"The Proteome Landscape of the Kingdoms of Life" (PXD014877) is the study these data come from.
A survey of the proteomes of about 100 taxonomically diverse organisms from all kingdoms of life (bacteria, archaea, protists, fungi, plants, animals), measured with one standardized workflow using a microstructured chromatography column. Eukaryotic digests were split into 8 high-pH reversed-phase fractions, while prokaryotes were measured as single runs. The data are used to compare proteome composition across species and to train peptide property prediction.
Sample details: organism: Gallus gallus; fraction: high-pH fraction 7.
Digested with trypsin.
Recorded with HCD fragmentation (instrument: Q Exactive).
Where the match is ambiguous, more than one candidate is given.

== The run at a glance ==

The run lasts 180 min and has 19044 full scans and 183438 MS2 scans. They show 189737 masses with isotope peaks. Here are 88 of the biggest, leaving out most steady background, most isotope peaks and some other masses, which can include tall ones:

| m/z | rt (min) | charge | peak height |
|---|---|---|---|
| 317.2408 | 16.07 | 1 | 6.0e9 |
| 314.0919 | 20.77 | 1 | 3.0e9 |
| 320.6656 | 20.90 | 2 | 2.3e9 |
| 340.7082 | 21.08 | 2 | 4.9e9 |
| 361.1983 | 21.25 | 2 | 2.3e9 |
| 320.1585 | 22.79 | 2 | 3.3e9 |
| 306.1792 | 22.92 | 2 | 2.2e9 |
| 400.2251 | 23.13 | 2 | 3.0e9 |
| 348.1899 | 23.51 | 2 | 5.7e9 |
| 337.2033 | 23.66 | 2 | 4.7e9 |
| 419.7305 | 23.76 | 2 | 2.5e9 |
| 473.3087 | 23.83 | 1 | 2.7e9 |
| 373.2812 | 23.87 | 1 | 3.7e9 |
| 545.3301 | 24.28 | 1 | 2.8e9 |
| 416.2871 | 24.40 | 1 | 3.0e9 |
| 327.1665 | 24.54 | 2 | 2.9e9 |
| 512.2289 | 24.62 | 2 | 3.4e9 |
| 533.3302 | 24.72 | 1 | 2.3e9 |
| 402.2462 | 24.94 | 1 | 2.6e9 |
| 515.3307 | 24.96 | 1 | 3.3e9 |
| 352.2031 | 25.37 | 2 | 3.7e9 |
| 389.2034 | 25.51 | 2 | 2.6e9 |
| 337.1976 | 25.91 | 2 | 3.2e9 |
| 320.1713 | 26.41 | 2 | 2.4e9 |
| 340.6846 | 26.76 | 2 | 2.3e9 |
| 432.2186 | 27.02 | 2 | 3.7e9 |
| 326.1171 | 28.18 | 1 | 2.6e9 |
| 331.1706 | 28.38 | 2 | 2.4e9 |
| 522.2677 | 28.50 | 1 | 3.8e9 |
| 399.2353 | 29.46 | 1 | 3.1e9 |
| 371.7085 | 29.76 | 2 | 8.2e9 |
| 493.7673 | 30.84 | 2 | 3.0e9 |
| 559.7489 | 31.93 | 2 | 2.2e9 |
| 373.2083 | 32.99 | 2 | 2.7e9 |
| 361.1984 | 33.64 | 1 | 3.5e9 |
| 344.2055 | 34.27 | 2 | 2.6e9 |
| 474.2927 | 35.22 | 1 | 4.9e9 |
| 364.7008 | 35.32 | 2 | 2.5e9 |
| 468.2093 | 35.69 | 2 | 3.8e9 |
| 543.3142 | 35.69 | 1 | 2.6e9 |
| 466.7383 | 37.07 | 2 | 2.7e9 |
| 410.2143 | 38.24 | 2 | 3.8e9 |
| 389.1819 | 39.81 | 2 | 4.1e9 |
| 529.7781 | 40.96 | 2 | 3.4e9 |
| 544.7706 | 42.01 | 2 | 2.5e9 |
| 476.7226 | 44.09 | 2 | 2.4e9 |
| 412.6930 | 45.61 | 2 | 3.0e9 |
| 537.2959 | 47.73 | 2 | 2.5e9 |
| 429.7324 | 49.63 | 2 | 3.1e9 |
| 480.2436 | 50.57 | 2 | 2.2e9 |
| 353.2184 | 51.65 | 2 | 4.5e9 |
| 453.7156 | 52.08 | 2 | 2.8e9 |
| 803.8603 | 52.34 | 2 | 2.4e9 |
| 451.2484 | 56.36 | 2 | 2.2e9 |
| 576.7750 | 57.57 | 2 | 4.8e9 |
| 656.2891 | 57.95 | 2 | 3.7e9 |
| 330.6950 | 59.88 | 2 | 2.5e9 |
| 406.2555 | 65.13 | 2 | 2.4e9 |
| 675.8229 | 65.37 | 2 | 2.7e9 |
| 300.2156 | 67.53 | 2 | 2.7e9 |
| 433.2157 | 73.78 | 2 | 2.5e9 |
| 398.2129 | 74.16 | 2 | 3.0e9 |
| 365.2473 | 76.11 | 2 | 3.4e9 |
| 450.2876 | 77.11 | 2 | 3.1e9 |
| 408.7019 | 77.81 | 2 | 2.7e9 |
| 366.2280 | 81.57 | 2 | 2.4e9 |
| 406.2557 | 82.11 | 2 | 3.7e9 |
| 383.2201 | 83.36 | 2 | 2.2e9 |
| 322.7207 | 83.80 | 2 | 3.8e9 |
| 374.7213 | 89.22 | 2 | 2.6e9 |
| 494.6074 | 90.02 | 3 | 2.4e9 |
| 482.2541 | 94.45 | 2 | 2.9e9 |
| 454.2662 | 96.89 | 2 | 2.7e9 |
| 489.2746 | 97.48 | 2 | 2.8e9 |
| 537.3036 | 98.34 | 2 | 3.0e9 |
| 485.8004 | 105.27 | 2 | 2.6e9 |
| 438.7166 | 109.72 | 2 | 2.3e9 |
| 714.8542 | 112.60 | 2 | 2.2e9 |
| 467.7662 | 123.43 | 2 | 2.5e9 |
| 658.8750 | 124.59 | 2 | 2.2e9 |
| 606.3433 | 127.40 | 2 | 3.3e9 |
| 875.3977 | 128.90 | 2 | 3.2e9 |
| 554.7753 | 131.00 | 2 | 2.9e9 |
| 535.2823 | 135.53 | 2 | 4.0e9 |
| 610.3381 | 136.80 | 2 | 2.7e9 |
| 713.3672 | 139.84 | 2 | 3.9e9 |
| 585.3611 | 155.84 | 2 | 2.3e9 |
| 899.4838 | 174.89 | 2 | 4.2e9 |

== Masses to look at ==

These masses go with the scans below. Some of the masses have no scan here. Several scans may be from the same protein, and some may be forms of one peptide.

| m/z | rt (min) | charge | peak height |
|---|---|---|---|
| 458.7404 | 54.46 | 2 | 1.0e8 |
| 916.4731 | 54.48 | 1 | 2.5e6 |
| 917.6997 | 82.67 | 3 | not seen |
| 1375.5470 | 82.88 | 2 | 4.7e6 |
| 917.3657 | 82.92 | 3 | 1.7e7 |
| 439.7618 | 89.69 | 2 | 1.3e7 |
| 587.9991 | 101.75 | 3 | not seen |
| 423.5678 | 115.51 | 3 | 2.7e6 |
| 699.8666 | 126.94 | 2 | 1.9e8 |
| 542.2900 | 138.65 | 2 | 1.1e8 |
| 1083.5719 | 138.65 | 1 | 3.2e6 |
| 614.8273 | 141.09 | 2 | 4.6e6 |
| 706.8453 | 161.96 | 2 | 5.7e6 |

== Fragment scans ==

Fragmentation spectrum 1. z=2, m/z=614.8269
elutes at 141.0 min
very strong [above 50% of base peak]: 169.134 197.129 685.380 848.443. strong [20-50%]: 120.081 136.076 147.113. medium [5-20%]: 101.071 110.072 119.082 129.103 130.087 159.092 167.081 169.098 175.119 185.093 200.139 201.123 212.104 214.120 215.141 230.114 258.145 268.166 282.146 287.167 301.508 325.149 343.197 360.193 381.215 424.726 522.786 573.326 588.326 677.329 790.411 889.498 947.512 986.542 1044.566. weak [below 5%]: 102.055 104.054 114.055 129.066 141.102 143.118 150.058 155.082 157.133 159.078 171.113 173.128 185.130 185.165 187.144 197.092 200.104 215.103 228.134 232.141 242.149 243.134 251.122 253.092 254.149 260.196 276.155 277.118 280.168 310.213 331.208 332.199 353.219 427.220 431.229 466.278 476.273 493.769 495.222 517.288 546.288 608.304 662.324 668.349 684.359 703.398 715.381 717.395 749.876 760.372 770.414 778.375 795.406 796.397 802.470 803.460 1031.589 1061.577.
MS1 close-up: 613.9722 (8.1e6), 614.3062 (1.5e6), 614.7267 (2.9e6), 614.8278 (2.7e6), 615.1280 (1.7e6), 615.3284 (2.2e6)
Explained peaks:
* 175.119 = y1 +R
* 232.141 = y2 +G
* 331.208 = y3 +V
* 517.288 = y4 +W
* 588.326 = y5 +A
* 685.380 = y6 +P
* 343.197 = y6++
* 848.443 = y7 +Y
* 424.726 = y7++
* 947.512 = y8 +V
* 1044.566 = y9 +P
* 522.786 = y9++
* 114.055 = b1 +(ac)-A
* 185.093 = b2 +A
* 282.146 = b3 +P
* 381.215 = b4 +V
* 668.349 = y6-NH3
* 167.081 = b2-H2O
* 254.149 = a3
* 353.219 = a4
* 268.166 = APV internal
* 360.193 = PVY internal
* 431.229 = APVY internal
* 136.076 = imm. Y
* 159.092 = imm. W
Proposed sequence: (ac)-AAPVYPAWVGR
Match confidence: high
From: Coiled-coil-helix-coiled-coil-helix domain containing 1 (CHCHD1, A0A8V0ZBB3)

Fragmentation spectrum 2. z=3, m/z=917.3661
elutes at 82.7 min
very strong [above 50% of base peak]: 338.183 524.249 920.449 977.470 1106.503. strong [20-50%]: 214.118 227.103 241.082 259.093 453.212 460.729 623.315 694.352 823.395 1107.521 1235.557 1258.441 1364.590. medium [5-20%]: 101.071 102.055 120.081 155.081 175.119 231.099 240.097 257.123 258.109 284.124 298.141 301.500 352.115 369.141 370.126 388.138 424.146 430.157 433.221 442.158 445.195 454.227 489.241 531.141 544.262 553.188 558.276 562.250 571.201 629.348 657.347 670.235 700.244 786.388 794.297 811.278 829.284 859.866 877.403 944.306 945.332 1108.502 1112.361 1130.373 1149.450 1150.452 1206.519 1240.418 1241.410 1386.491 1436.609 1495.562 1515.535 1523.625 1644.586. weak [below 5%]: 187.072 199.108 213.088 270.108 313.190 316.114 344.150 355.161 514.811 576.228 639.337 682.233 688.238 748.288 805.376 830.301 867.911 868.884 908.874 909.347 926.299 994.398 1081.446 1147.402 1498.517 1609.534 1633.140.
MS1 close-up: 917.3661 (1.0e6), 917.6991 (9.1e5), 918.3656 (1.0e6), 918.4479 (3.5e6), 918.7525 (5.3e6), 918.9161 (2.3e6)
Explained peaks:
* 175.119 = y1 +R
* 338.183 = y2 +Y
* 453.212 = y3 +D
* 524.249 = y4 +A
* 623.315 = y5 +V
* 694.352 = y6 +A
* 823.395 = y7 +E
* 920.449 = y8 +P
* 460.729 = y8++
* 977.470 = y9 +G
* 489.241 = y9++
* 1106.503 = y10 +E
* 1235.557 = y11 +E
* 1364.590 = y12 +E
* 442.158 = b5
* 571.201 = b6 +E
* 700.244 = b7 +E
* 829.284 = b8 +E
* 944.306 = b9 +D
* 1130.373 = b11 +GE
* 1258.441 = b12 +Q
* 1386.491 = b13 +Q
* 1515.535 = b14 +E
* 1644.586 = b15 +E
* 805.376 = y7-H2O
* 1081.446 = y19-H2O++
* 424.146 = b5-H2O
* 553.188 = b6-H2O
* 682.233 = b7-H2O
* 811.278 = b8-H2O
* 926.299 = b9-H2O
* 1112.361 = b11-H2O
* 1240.418 = b12-H2O
* 1241.410 = b12-NH3
* 1498.517 = b14-NH3
* 155.081 = GP internal
* 187.072 = GE internal
* 199.108 = PE-CO internal
* 213.088 = PD internal
* 227.103 = PE internal
* 231.099 = EE-CO internal
* 240.097 = EQ-H2O internal
* 241.082 = EE-H2O internal
* 257.123 = QQ internal
* 258.109 = EQ internal
* 259.093 = EE internal
* 270.108 = DGP internal
* 284.124 = EGP internal
* 298.141 = PEA internal
* 316.114 = EEG internal
* 355.161 = GPEA internal
* 370.126 = EEE-H2O internal
* 388.138 = EEE internal
* 430.157 = DGEQ internal
* 101.071 = imm. Q
* 102.055 = imm. E
Proposed sequence: GDGPDEEEDGEQQEEEGPEAVADYR
Match confidence: high
From: X-ray repair cross-complementing protein 5 (XRCC6, O93257)

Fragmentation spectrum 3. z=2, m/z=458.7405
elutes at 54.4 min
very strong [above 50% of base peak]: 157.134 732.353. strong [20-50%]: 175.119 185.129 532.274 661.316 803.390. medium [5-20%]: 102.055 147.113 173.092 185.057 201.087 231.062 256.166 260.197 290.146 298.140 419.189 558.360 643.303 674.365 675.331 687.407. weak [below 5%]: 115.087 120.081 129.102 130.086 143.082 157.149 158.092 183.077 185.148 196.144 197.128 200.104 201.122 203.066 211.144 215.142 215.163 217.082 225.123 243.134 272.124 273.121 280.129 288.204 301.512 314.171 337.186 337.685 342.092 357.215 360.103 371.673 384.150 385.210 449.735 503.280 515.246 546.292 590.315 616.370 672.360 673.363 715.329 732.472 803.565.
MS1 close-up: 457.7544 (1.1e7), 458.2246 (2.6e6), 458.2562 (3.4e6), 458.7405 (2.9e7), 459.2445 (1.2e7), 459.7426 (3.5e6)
Explained peaks:
* 175.119 = y1 +R
* 290.146 = y2 +D
* 419.189 = y3 +E
* 532.274 = y4 +L
* 661.316 = y5 +E
* 732.353 = y6 +A
* 803.390 = y7 +A
* 185.129 = b2 +LA
* 256.166 = b3 +A
* 385.210 = b4 +E
* 158.092 = y1-NH3
* 273.121 = y2-NH3
* 515.246 = y4-NH3
* 643.303 = y5-H2O
* 715.329 = y6-NH3
* 157.134 = a2
* 357.215 = a4
* 449.735 = precursor-H2O++
* 115.087 = AA-CO internal
* 143.082 = AA internal
* 173.092 = AE-CO internal
* 183.077 = AE-H2O internal
* 201.087 = AE internal
* 225.123 = EL-H2O internal
* 243.134 = EL internal
* 272.124 = AAE internal
* 314.171 = AEL internal
* 102.055 = imm. E
Proposed sequence: LAAELEDR
Match confidence: fairly high
From: Regulation of nuclear pre-mRNA domain containing 1B (RPRD1B, A0A8V0YTG0)

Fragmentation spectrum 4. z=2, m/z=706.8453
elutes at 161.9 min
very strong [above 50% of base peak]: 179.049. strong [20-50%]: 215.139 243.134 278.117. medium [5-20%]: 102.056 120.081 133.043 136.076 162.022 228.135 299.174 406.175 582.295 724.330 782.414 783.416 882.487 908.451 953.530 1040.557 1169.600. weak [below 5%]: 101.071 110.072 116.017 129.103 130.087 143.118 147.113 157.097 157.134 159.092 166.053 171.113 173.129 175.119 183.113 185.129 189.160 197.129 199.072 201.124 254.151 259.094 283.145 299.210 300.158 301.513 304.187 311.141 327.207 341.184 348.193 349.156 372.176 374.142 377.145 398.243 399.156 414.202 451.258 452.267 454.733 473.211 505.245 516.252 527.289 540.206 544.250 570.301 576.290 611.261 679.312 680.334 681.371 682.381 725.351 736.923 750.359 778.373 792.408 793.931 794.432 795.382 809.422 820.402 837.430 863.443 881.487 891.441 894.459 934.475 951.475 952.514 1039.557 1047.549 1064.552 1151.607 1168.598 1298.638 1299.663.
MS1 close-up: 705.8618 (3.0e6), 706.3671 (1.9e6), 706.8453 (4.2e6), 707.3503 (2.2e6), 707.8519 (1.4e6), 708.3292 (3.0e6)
Explained peaks:
* 179.049 = y1 +C(cam)
* 278.117 = y2 +V
* 349.156 = y3 +A
* 406.175 = y4 +G
* 505.245 = y5 +V
* 576.290 = y6 +A
* 185.129 = b2 +LA
* 348.193 = b3 +Y
* 724.330 = b6 +FND
* 837.430 = b7 +I
* 908.451 = b8 +A
* 1064.552 = b10 +VG
* 820.402 = b7-NH3
* 891.441 = b8-NH3
* 157.134 = a2
* 809.422 = a7
* 228.135 = AVG internal
* 299.174 = AVGA internal
* 300.158 = DIA internal
* 377.145 = FND internal
* 414.202 = NDIA internal
* 120.081 = imm. F
* 133.043 = imm. C(cam)
* 136.076 = imm. Y
Proposed sequence: LAYFNDIAVGAVC(cam)
Match confidence: high
From: N-alpha-acetyltransferase 50 (naa50, Q6DBY2, Danio rerio)

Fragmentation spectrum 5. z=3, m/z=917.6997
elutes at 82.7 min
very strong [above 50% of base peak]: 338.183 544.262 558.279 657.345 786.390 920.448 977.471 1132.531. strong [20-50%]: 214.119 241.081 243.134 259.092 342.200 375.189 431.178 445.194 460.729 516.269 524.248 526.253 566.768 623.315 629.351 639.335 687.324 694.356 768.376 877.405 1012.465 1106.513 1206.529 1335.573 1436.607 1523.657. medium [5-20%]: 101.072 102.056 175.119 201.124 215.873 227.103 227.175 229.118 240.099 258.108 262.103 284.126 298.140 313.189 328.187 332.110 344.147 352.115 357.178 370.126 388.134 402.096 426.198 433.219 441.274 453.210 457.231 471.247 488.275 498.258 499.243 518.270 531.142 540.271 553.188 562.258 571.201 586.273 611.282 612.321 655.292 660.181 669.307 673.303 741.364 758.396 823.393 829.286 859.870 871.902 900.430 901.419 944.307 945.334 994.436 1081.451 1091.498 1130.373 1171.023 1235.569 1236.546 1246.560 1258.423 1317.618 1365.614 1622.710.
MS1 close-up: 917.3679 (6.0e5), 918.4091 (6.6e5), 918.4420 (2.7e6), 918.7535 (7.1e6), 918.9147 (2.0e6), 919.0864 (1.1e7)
Explained peaks:
* 175.119 = y1 +R
* 338.183 = y2 +Y
* 453.210 = y3 +D
* 524.248 = y4 +A
* 623.315 = y5 +V
* 694.356 = y6 +A
* 823.393 = y7 +E
* 920.448 = y8 +P
* 460.729 = y8++
* 977.471 = y9 +G
* 1106.513 = y10 +E
* 571.201 = b6
* 829.286 = b8 +EE
* 944.307 = b9 +D
* 1130.373 = b11 +GE
* 1258.423 = b12 +Q
* 1081.451 = y19-H2O++
* 553.188 = b6-H2O
* 284.126 = EGP internal
* 298.140 = PEA internal
* 357.178 = AVAD internal
* 370.126 = EEE-H2O internal
* 388.134 = EEE internal
* 101.072 = imm. Q
* 102.056 = imm. E
Proposed sequence: GDGPDEEEDGEQQEEEGPEAVADYR via the M+1 peak
Match confidence: high
From: X-ray repair cross-complementing protein 5 (XRCC6, O93257)

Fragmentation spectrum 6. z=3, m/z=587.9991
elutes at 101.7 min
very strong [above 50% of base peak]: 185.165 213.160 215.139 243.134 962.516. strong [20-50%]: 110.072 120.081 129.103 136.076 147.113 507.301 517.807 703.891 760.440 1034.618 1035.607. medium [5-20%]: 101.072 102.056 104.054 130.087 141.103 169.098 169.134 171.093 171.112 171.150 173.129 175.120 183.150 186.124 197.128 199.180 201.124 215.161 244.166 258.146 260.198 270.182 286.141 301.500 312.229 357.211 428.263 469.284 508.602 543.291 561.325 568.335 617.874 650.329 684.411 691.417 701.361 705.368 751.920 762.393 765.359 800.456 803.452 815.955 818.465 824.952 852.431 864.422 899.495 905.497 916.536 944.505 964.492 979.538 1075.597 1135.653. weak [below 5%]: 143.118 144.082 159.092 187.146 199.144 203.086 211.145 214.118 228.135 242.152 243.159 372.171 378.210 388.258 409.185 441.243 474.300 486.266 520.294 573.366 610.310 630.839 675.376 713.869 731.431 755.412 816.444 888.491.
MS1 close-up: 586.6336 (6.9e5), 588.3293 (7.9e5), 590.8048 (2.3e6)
Explained peaks:
* 147.113 = y1 +K
* 260.198 = y2 +L
* 388.258 = y3 +Q
* 573.366 = y4 +K(cam)
* 469.284 = y7++ +HNI
* 1034.618 = y8 +P
* 517.807 = y8++
* 1135.653 = y9 +T
* 568.335 = y9++
* 617.874 = y10++ +V
* 675.376 = y11++ +D
* 703.891 = y12++ +G
* 760.440 = y13++ +L
* 824.952 = y14++ +E
* 243.134 = b2 +IE
* 129.103 = y1-H2O
* 130.087 = y1-NH3
* 751.920 = y13-NH3++
* 815.955 = y14-H2O++
* 816.444 = y14-NH3++
* 215.139 = a2
* 286.141 = LGD internal
* 101.072 = imm. Q
* 102.056 = imm. E
* 110.072 = imm. H
Proposed sequence: IELGDVTPHNIK(cam)QLK
Match confidence: fairly high
Other contenders: IELGDVTPH(cam)NIKQLK - very low
Localization is not certain.
From: N-alpha-acetyltransferase 50 (naa50, Q6DBY2, Danio rerio) (or a close relative)

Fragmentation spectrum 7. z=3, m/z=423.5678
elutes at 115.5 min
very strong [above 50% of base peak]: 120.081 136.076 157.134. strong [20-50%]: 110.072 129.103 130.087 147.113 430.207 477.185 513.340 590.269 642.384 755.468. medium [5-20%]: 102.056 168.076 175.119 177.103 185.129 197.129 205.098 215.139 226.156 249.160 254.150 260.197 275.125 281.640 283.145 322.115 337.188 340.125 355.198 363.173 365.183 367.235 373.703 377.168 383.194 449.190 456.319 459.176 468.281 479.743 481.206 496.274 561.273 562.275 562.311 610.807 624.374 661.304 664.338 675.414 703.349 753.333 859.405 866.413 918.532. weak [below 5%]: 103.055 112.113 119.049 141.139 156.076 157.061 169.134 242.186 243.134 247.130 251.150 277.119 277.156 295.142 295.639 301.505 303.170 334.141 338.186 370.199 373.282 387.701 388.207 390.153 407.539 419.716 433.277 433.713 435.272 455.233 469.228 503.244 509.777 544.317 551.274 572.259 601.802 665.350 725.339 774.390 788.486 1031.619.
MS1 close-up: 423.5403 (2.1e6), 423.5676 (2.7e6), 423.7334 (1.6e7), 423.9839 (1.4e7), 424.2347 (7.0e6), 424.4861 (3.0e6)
Explained peaks:
* 147.113 = y1 +K
* 433.277 = y3 +TK(cam)
* 562.311 = y4 +E
* 675.414 = y5 +I
* 788.486 = y6 +I
* 205.098 = b2 +FG
* 481.206 = b4 +FE
* 129.103 = y1-H2O
* 130.087 = y1-NH3
* 544.317 = y4-H2O
* 177.103 = a2
* 102.056 = imm. E
* 120.081 = imm. F
Proposed sequence: FGFEIIETK(cam)K
Match confidence: medium
From: N-alpha-acetyltransferase 50 (naa50, Q6DBY2, Danio rerio), if the peptide is right

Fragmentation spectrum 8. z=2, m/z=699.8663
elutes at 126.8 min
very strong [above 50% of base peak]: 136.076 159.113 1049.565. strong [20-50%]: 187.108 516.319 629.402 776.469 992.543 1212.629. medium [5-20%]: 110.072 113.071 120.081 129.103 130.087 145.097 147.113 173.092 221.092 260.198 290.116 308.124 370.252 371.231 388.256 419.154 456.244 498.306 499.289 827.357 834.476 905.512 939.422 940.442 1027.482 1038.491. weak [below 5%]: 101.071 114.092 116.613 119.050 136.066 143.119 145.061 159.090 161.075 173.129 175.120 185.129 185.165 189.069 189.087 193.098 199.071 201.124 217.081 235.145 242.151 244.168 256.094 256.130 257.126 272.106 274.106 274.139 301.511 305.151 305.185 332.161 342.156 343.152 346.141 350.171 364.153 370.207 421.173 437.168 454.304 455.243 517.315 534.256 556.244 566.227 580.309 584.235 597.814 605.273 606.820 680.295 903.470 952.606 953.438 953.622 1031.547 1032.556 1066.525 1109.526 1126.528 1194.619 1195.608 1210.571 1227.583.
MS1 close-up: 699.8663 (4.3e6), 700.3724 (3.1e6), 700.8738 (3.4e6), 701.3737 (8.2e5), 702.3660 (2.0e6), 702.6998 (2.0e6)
Explained peaks:
* 147.113 = y1 +K
* 260.198 = y2 +L
* 388.256 = y3 +Q
* 516.319 = y4 +Q
* 629.402 = y5 +I
* 776.469 = y6 +F
* 905.512 = y7 +E
* 992.543 = y8 +S
* 1049.565 = y9 +G
* 1212.629 = y10 +Y
* 606.820 = y10++
* 187.108 = b2 +SV
* 350.171 = b3 +Y
* 129.103 = y1-H2O
* 130.087 = y1-NH3
* 371.231 = y3-NH3
* 498.306 = y4-H2O
* 499.289 = y4-NH3
* 1031.547 = y9-H2O
* 1194.619 = y10-H2O
* 1195.608 = y10-NH3
* 597.814 = y10-H2O++
* 332.161 = b3-H2O
* 159.113 = a2
* 145.061 = GS internal
* 189.087 = SE-CO internal
* 193.098 = YG-CO internal
* 199.071 = SE-H2O internal
* 217.081 = SE internal
* 221.092 = YG internal
* 242.151 = IQ internal
* 256.094 = GSE-H2O internal
* 257.126 = QQ internal
* 274.106 = GSE internal
* 290.116 = YGS-H2O internal
* 308.124 = YGS internal
* 346.141 = SEF-H2O internal
* 364.153 = SEF internal
* 370.207 = IQQ internal
* 421.173 = GSEF internal
* 437.168 = YGSE internal
* 101.071 = imm. Q
* 120.081 = imm. F
* 136.076 = imm. Y
* 1032.556 = y9-H2O M+1
Proposed sequence: SVYGSEFIQQLK
Match confidence: high
From: Regulation of nuclear pre-mRNA domain containing 1B (RPRD1B, A0A8V0YTG0)

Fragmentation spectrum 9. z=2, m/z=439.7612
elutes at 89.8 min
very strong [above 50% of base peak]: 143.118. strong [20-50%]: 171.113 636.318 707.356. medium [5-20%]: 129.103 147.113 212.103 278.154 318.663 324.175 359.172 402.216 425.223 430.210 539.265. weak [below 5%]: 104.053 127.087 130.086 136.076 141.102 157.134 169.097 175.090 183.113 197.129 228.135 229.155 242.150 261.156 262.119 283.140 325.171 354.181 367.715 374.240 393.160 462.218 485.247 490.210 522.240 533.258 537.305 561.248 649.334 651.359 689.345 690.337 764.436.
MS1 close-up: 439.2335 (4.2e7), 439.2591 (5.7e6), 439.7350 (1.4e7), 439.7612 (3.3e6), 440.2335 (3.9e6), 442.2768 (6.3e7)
Explained peaks:
* 147.113 = y1 +K
* 261.156 = y2 +N
* 374.240 = y3 +L
* 537.305 = y4 +Y
* 764.436 = y6 +NL
* 228.135 = b2 +LN
* 129.103 = y1-H2O
* 130.086 = y1-NH3
* 136.076 = imm. Y
Proposed sequence: LNLYLNK via the M+1 peak
Match confidence: fairly high
From: X-ray repair cross-complementing protein 5 (XRCC6, O93257)

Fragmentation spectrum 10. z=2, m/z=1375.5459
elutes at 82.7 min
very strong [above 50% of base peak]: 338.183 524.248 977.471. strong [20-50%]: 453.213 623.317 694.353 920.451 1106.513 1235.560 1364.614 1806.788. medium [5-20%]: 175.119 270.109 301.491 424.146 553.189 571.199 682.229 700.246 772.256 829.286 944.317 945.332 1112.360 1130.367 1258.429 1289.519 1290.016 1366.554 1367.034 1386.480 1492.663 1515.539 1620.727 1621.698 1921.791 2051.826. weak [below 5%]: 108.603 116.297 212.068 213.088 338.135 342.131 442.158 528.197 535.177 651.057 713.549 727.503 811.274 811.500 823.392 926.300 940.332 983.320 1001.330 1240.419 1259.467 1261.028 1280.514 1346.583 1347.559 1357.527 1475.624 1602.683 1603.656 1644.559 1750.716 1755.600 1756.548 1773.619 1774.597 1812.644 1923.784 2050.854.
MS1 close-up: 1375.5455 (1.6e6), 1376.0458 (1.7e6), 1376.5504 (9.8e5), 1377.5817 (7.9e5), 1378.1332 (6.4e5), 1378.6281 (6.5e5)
The same neutral mass as scan 2, at another charge and at about the same time. Shared peaks include scan 2's y5, y6, y7, y8, y9, y10, y11 and y12.
Explained peaks:
* 175.119 = y1 +R
* 338.183 = y2 +Y
* 453.213 = y3 +D
* 524.248 = y4 +A
* 623.317 = y5 +V
* 694.353 = y6 +A
* 823.392 = y7 +E
* 920.451 = y8 +P
* 977.471 = y9 +G
* 1106.513 = y10 +E
* 1235.560 = y11 +E
* 1364.614 = y12 +E
* 1492.663 = y13 +Q
* 1620.727 = y14 +Q
* 1806.788 = y16 +GE
* 1921.791 = y17 +D
* 2050.854 = y18 +E
* 1261.028 = y22++
* 1289.519 = y23++ +G
* 442.158 = b5
* 571.199 = b6 +E
* 700.246 = b7 +E
* 829.286 = b8 +E
* 944.317 = b9 +D
* 1001.330 = b10 +G
* 1130.367 = b11 +E
* 1258.429 = b12 +Q
* 1386.480 = b13 +Q
* 1515.539 = b14 +E
* 1644.559 = b15 +E
* 1773.619 = b16 +E
* 1346.583 = y12-H2O
* 1347.559 = y12-NH3
* 1475.624 = y13-NH3
* 1602.683 = y14-H2O
* 1280.514 = y23-H2O++
* 212.068 = b3-H2O
* 424.146 = b5-H2O
* 553.189 = b6-H2O
* 682.229 = b7-H2O
* 811.274 = b8-H2O
* 926.300 = b9-H2O
* 983.320 = b10-H2O
* 1112.360 = b11-H2O
* 1240.419 = b12-H2O
* 1755.600 = b16-H2O
* 1812.644 = b17-H2O
* 1366.554 = precursor-H2O++
* 1367.034 = precursor-NH3++
* 213.088 = PD internal
* 270.109 = DGP internal
* 342.131 = PDE internal
* 1290.016 = y23++ M+1
Proposed sequence: GDGPDEEEDGEQQEEEGPEAVADYR
Match confidence: high
From: X-ray repair cross-complementing protein 5 (XRCC6, O93257)

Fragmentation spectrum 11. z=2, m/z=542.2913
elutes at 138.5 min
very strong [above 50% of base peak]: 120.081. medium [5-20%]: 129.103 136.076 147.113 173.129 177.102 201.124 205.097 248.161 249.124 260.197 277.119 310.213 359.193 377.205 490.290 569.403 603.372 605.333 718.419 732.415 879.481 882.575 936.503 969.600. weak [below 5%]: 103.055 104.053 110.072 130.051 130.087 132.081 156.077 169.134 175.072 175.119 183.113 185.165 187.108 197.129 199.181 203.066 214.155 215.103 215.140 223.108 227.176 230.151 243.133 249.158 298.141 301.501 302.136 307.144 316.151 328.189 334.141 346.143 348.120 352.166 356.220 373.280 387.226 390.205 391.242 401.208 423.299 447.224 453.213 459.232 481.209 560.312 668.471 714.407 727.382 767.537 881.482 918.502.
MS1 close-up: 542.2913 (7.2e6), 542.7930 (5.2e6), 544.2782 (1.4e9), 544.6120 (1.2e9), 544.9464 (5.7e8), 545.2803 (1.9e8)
Explained peaks:
* 147.113 = y1 +K
* 248.161 = y2 +T
* 377.205 = y3 +E
* 490.290 = y4 +I
* 603.372 = y5 +I
* 732.415 = y6 +E
* 879.481 = y7 +F
* 936.503 = y8 +G
* 205.097 = b2 +FG
* 352.166 = b3 +F
* 481.209 = b4 +E
* 129.103 = y1-H2O
* 130.087 = y1-NH3
* 230.151 = y2-H2O
* 359.193 = y3-H2O
* 714.407 = y6-H2O
* 918.502 = y8-H2O
* 177.102 = a2
* 453.213 = a4
* 199.181 = II-CO internal
* 215.140 = EI-CO internal
* 227.176 = II internal
* 243.133 = EI internal
* 249.124 = FE-CO internal
* 277.119 = FE internal
* 334.141 = GFE internal
* 356.220 = EII internal
* 390.205 = FEI internal
* 447.224 = GFEI internal
* 120.081 = imm. F
Proposed sequence: FGFEIIETK
Match confidence: high
From: N-alpha-acetyltransferase 50 (naa50, Q6DBY2, Danio rerio)
Looks chimeric with: ISDVVPVILK (2+, m/z 541.84): b2 201.124, y2 260.197, b3 316.151, y3 373.280, y5 569.403, y6 668.471, y7 767.537, y9 969.600

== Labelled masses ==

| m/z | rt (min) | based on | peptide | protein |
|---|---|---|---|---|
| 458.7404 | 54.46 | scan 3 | LAAELEDR | RPRD1B |
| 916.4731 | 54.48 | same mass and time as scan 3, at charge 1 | LAAELEDR | RPRD1B |
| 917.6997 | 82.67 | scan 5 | GDGPDEEEDGEQQEEEGPEAVADYR via the M+1 peak | XRCC6 |
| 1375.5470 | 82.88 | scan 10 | GDGPDEEEDGEQQEEEGPEAVADYR | XRCC6 |
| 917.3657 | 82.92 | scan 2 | GDGPDEEEDGEQQEEEGPEAVADYR | XRCC6 |
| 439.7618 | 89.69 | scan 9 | LNLYLNK via the M+1 peak | XRCC6 |
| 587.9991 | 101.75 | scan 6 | IELGDVTPHNIK(cam)QLK (site uncertain) | naa50 (or a close relative) |
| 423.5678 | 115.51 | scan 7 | FGFEIIETK(cam)K (uncertain) | naa50, if the peptide is right |
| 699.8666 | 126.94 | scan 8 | SVYGSEFIQQLK | RPRD1B |
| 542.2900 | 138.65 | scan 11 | FGFEIIETK | naa50 |
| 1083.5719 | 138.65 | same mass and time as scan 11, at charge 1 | FGFEIIETK | naa50 |
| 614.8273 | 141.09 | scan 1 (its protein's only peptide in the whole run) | (ac)-AAPVYPAWVGR | CHCHD1 (rests on one peptide) |
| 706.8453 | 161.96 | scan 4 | LAYFNDIAVGAVC(cam) | naa50 |

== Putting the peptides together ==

- Scans 2, 5, 9 and 10: 2 peptides of X-ray repair cross-complementing protein 5 (XRCC6, O93257). These scans cover residues 28-52 and 281-287 of its 632 residues.
- Scans 3 and 8: 2 peptides of Regulation of nuclear pre-mRNA domain containing 1B (RPRD1B, A0A8V0YTG0). These scans cover residues 183-194 and 311-318 of its 393 residues.
- Scans 4, 6 and 11: 3 peptides of N-alpha-acetyltransferase 50 (naa50, Q6DBY2, Danio rerio). These scans cover residues 5-19, 47-59 and 126-134 of its 168 residues. 1 of the peptides could also come from a close relative. Scan 7 may belong here too.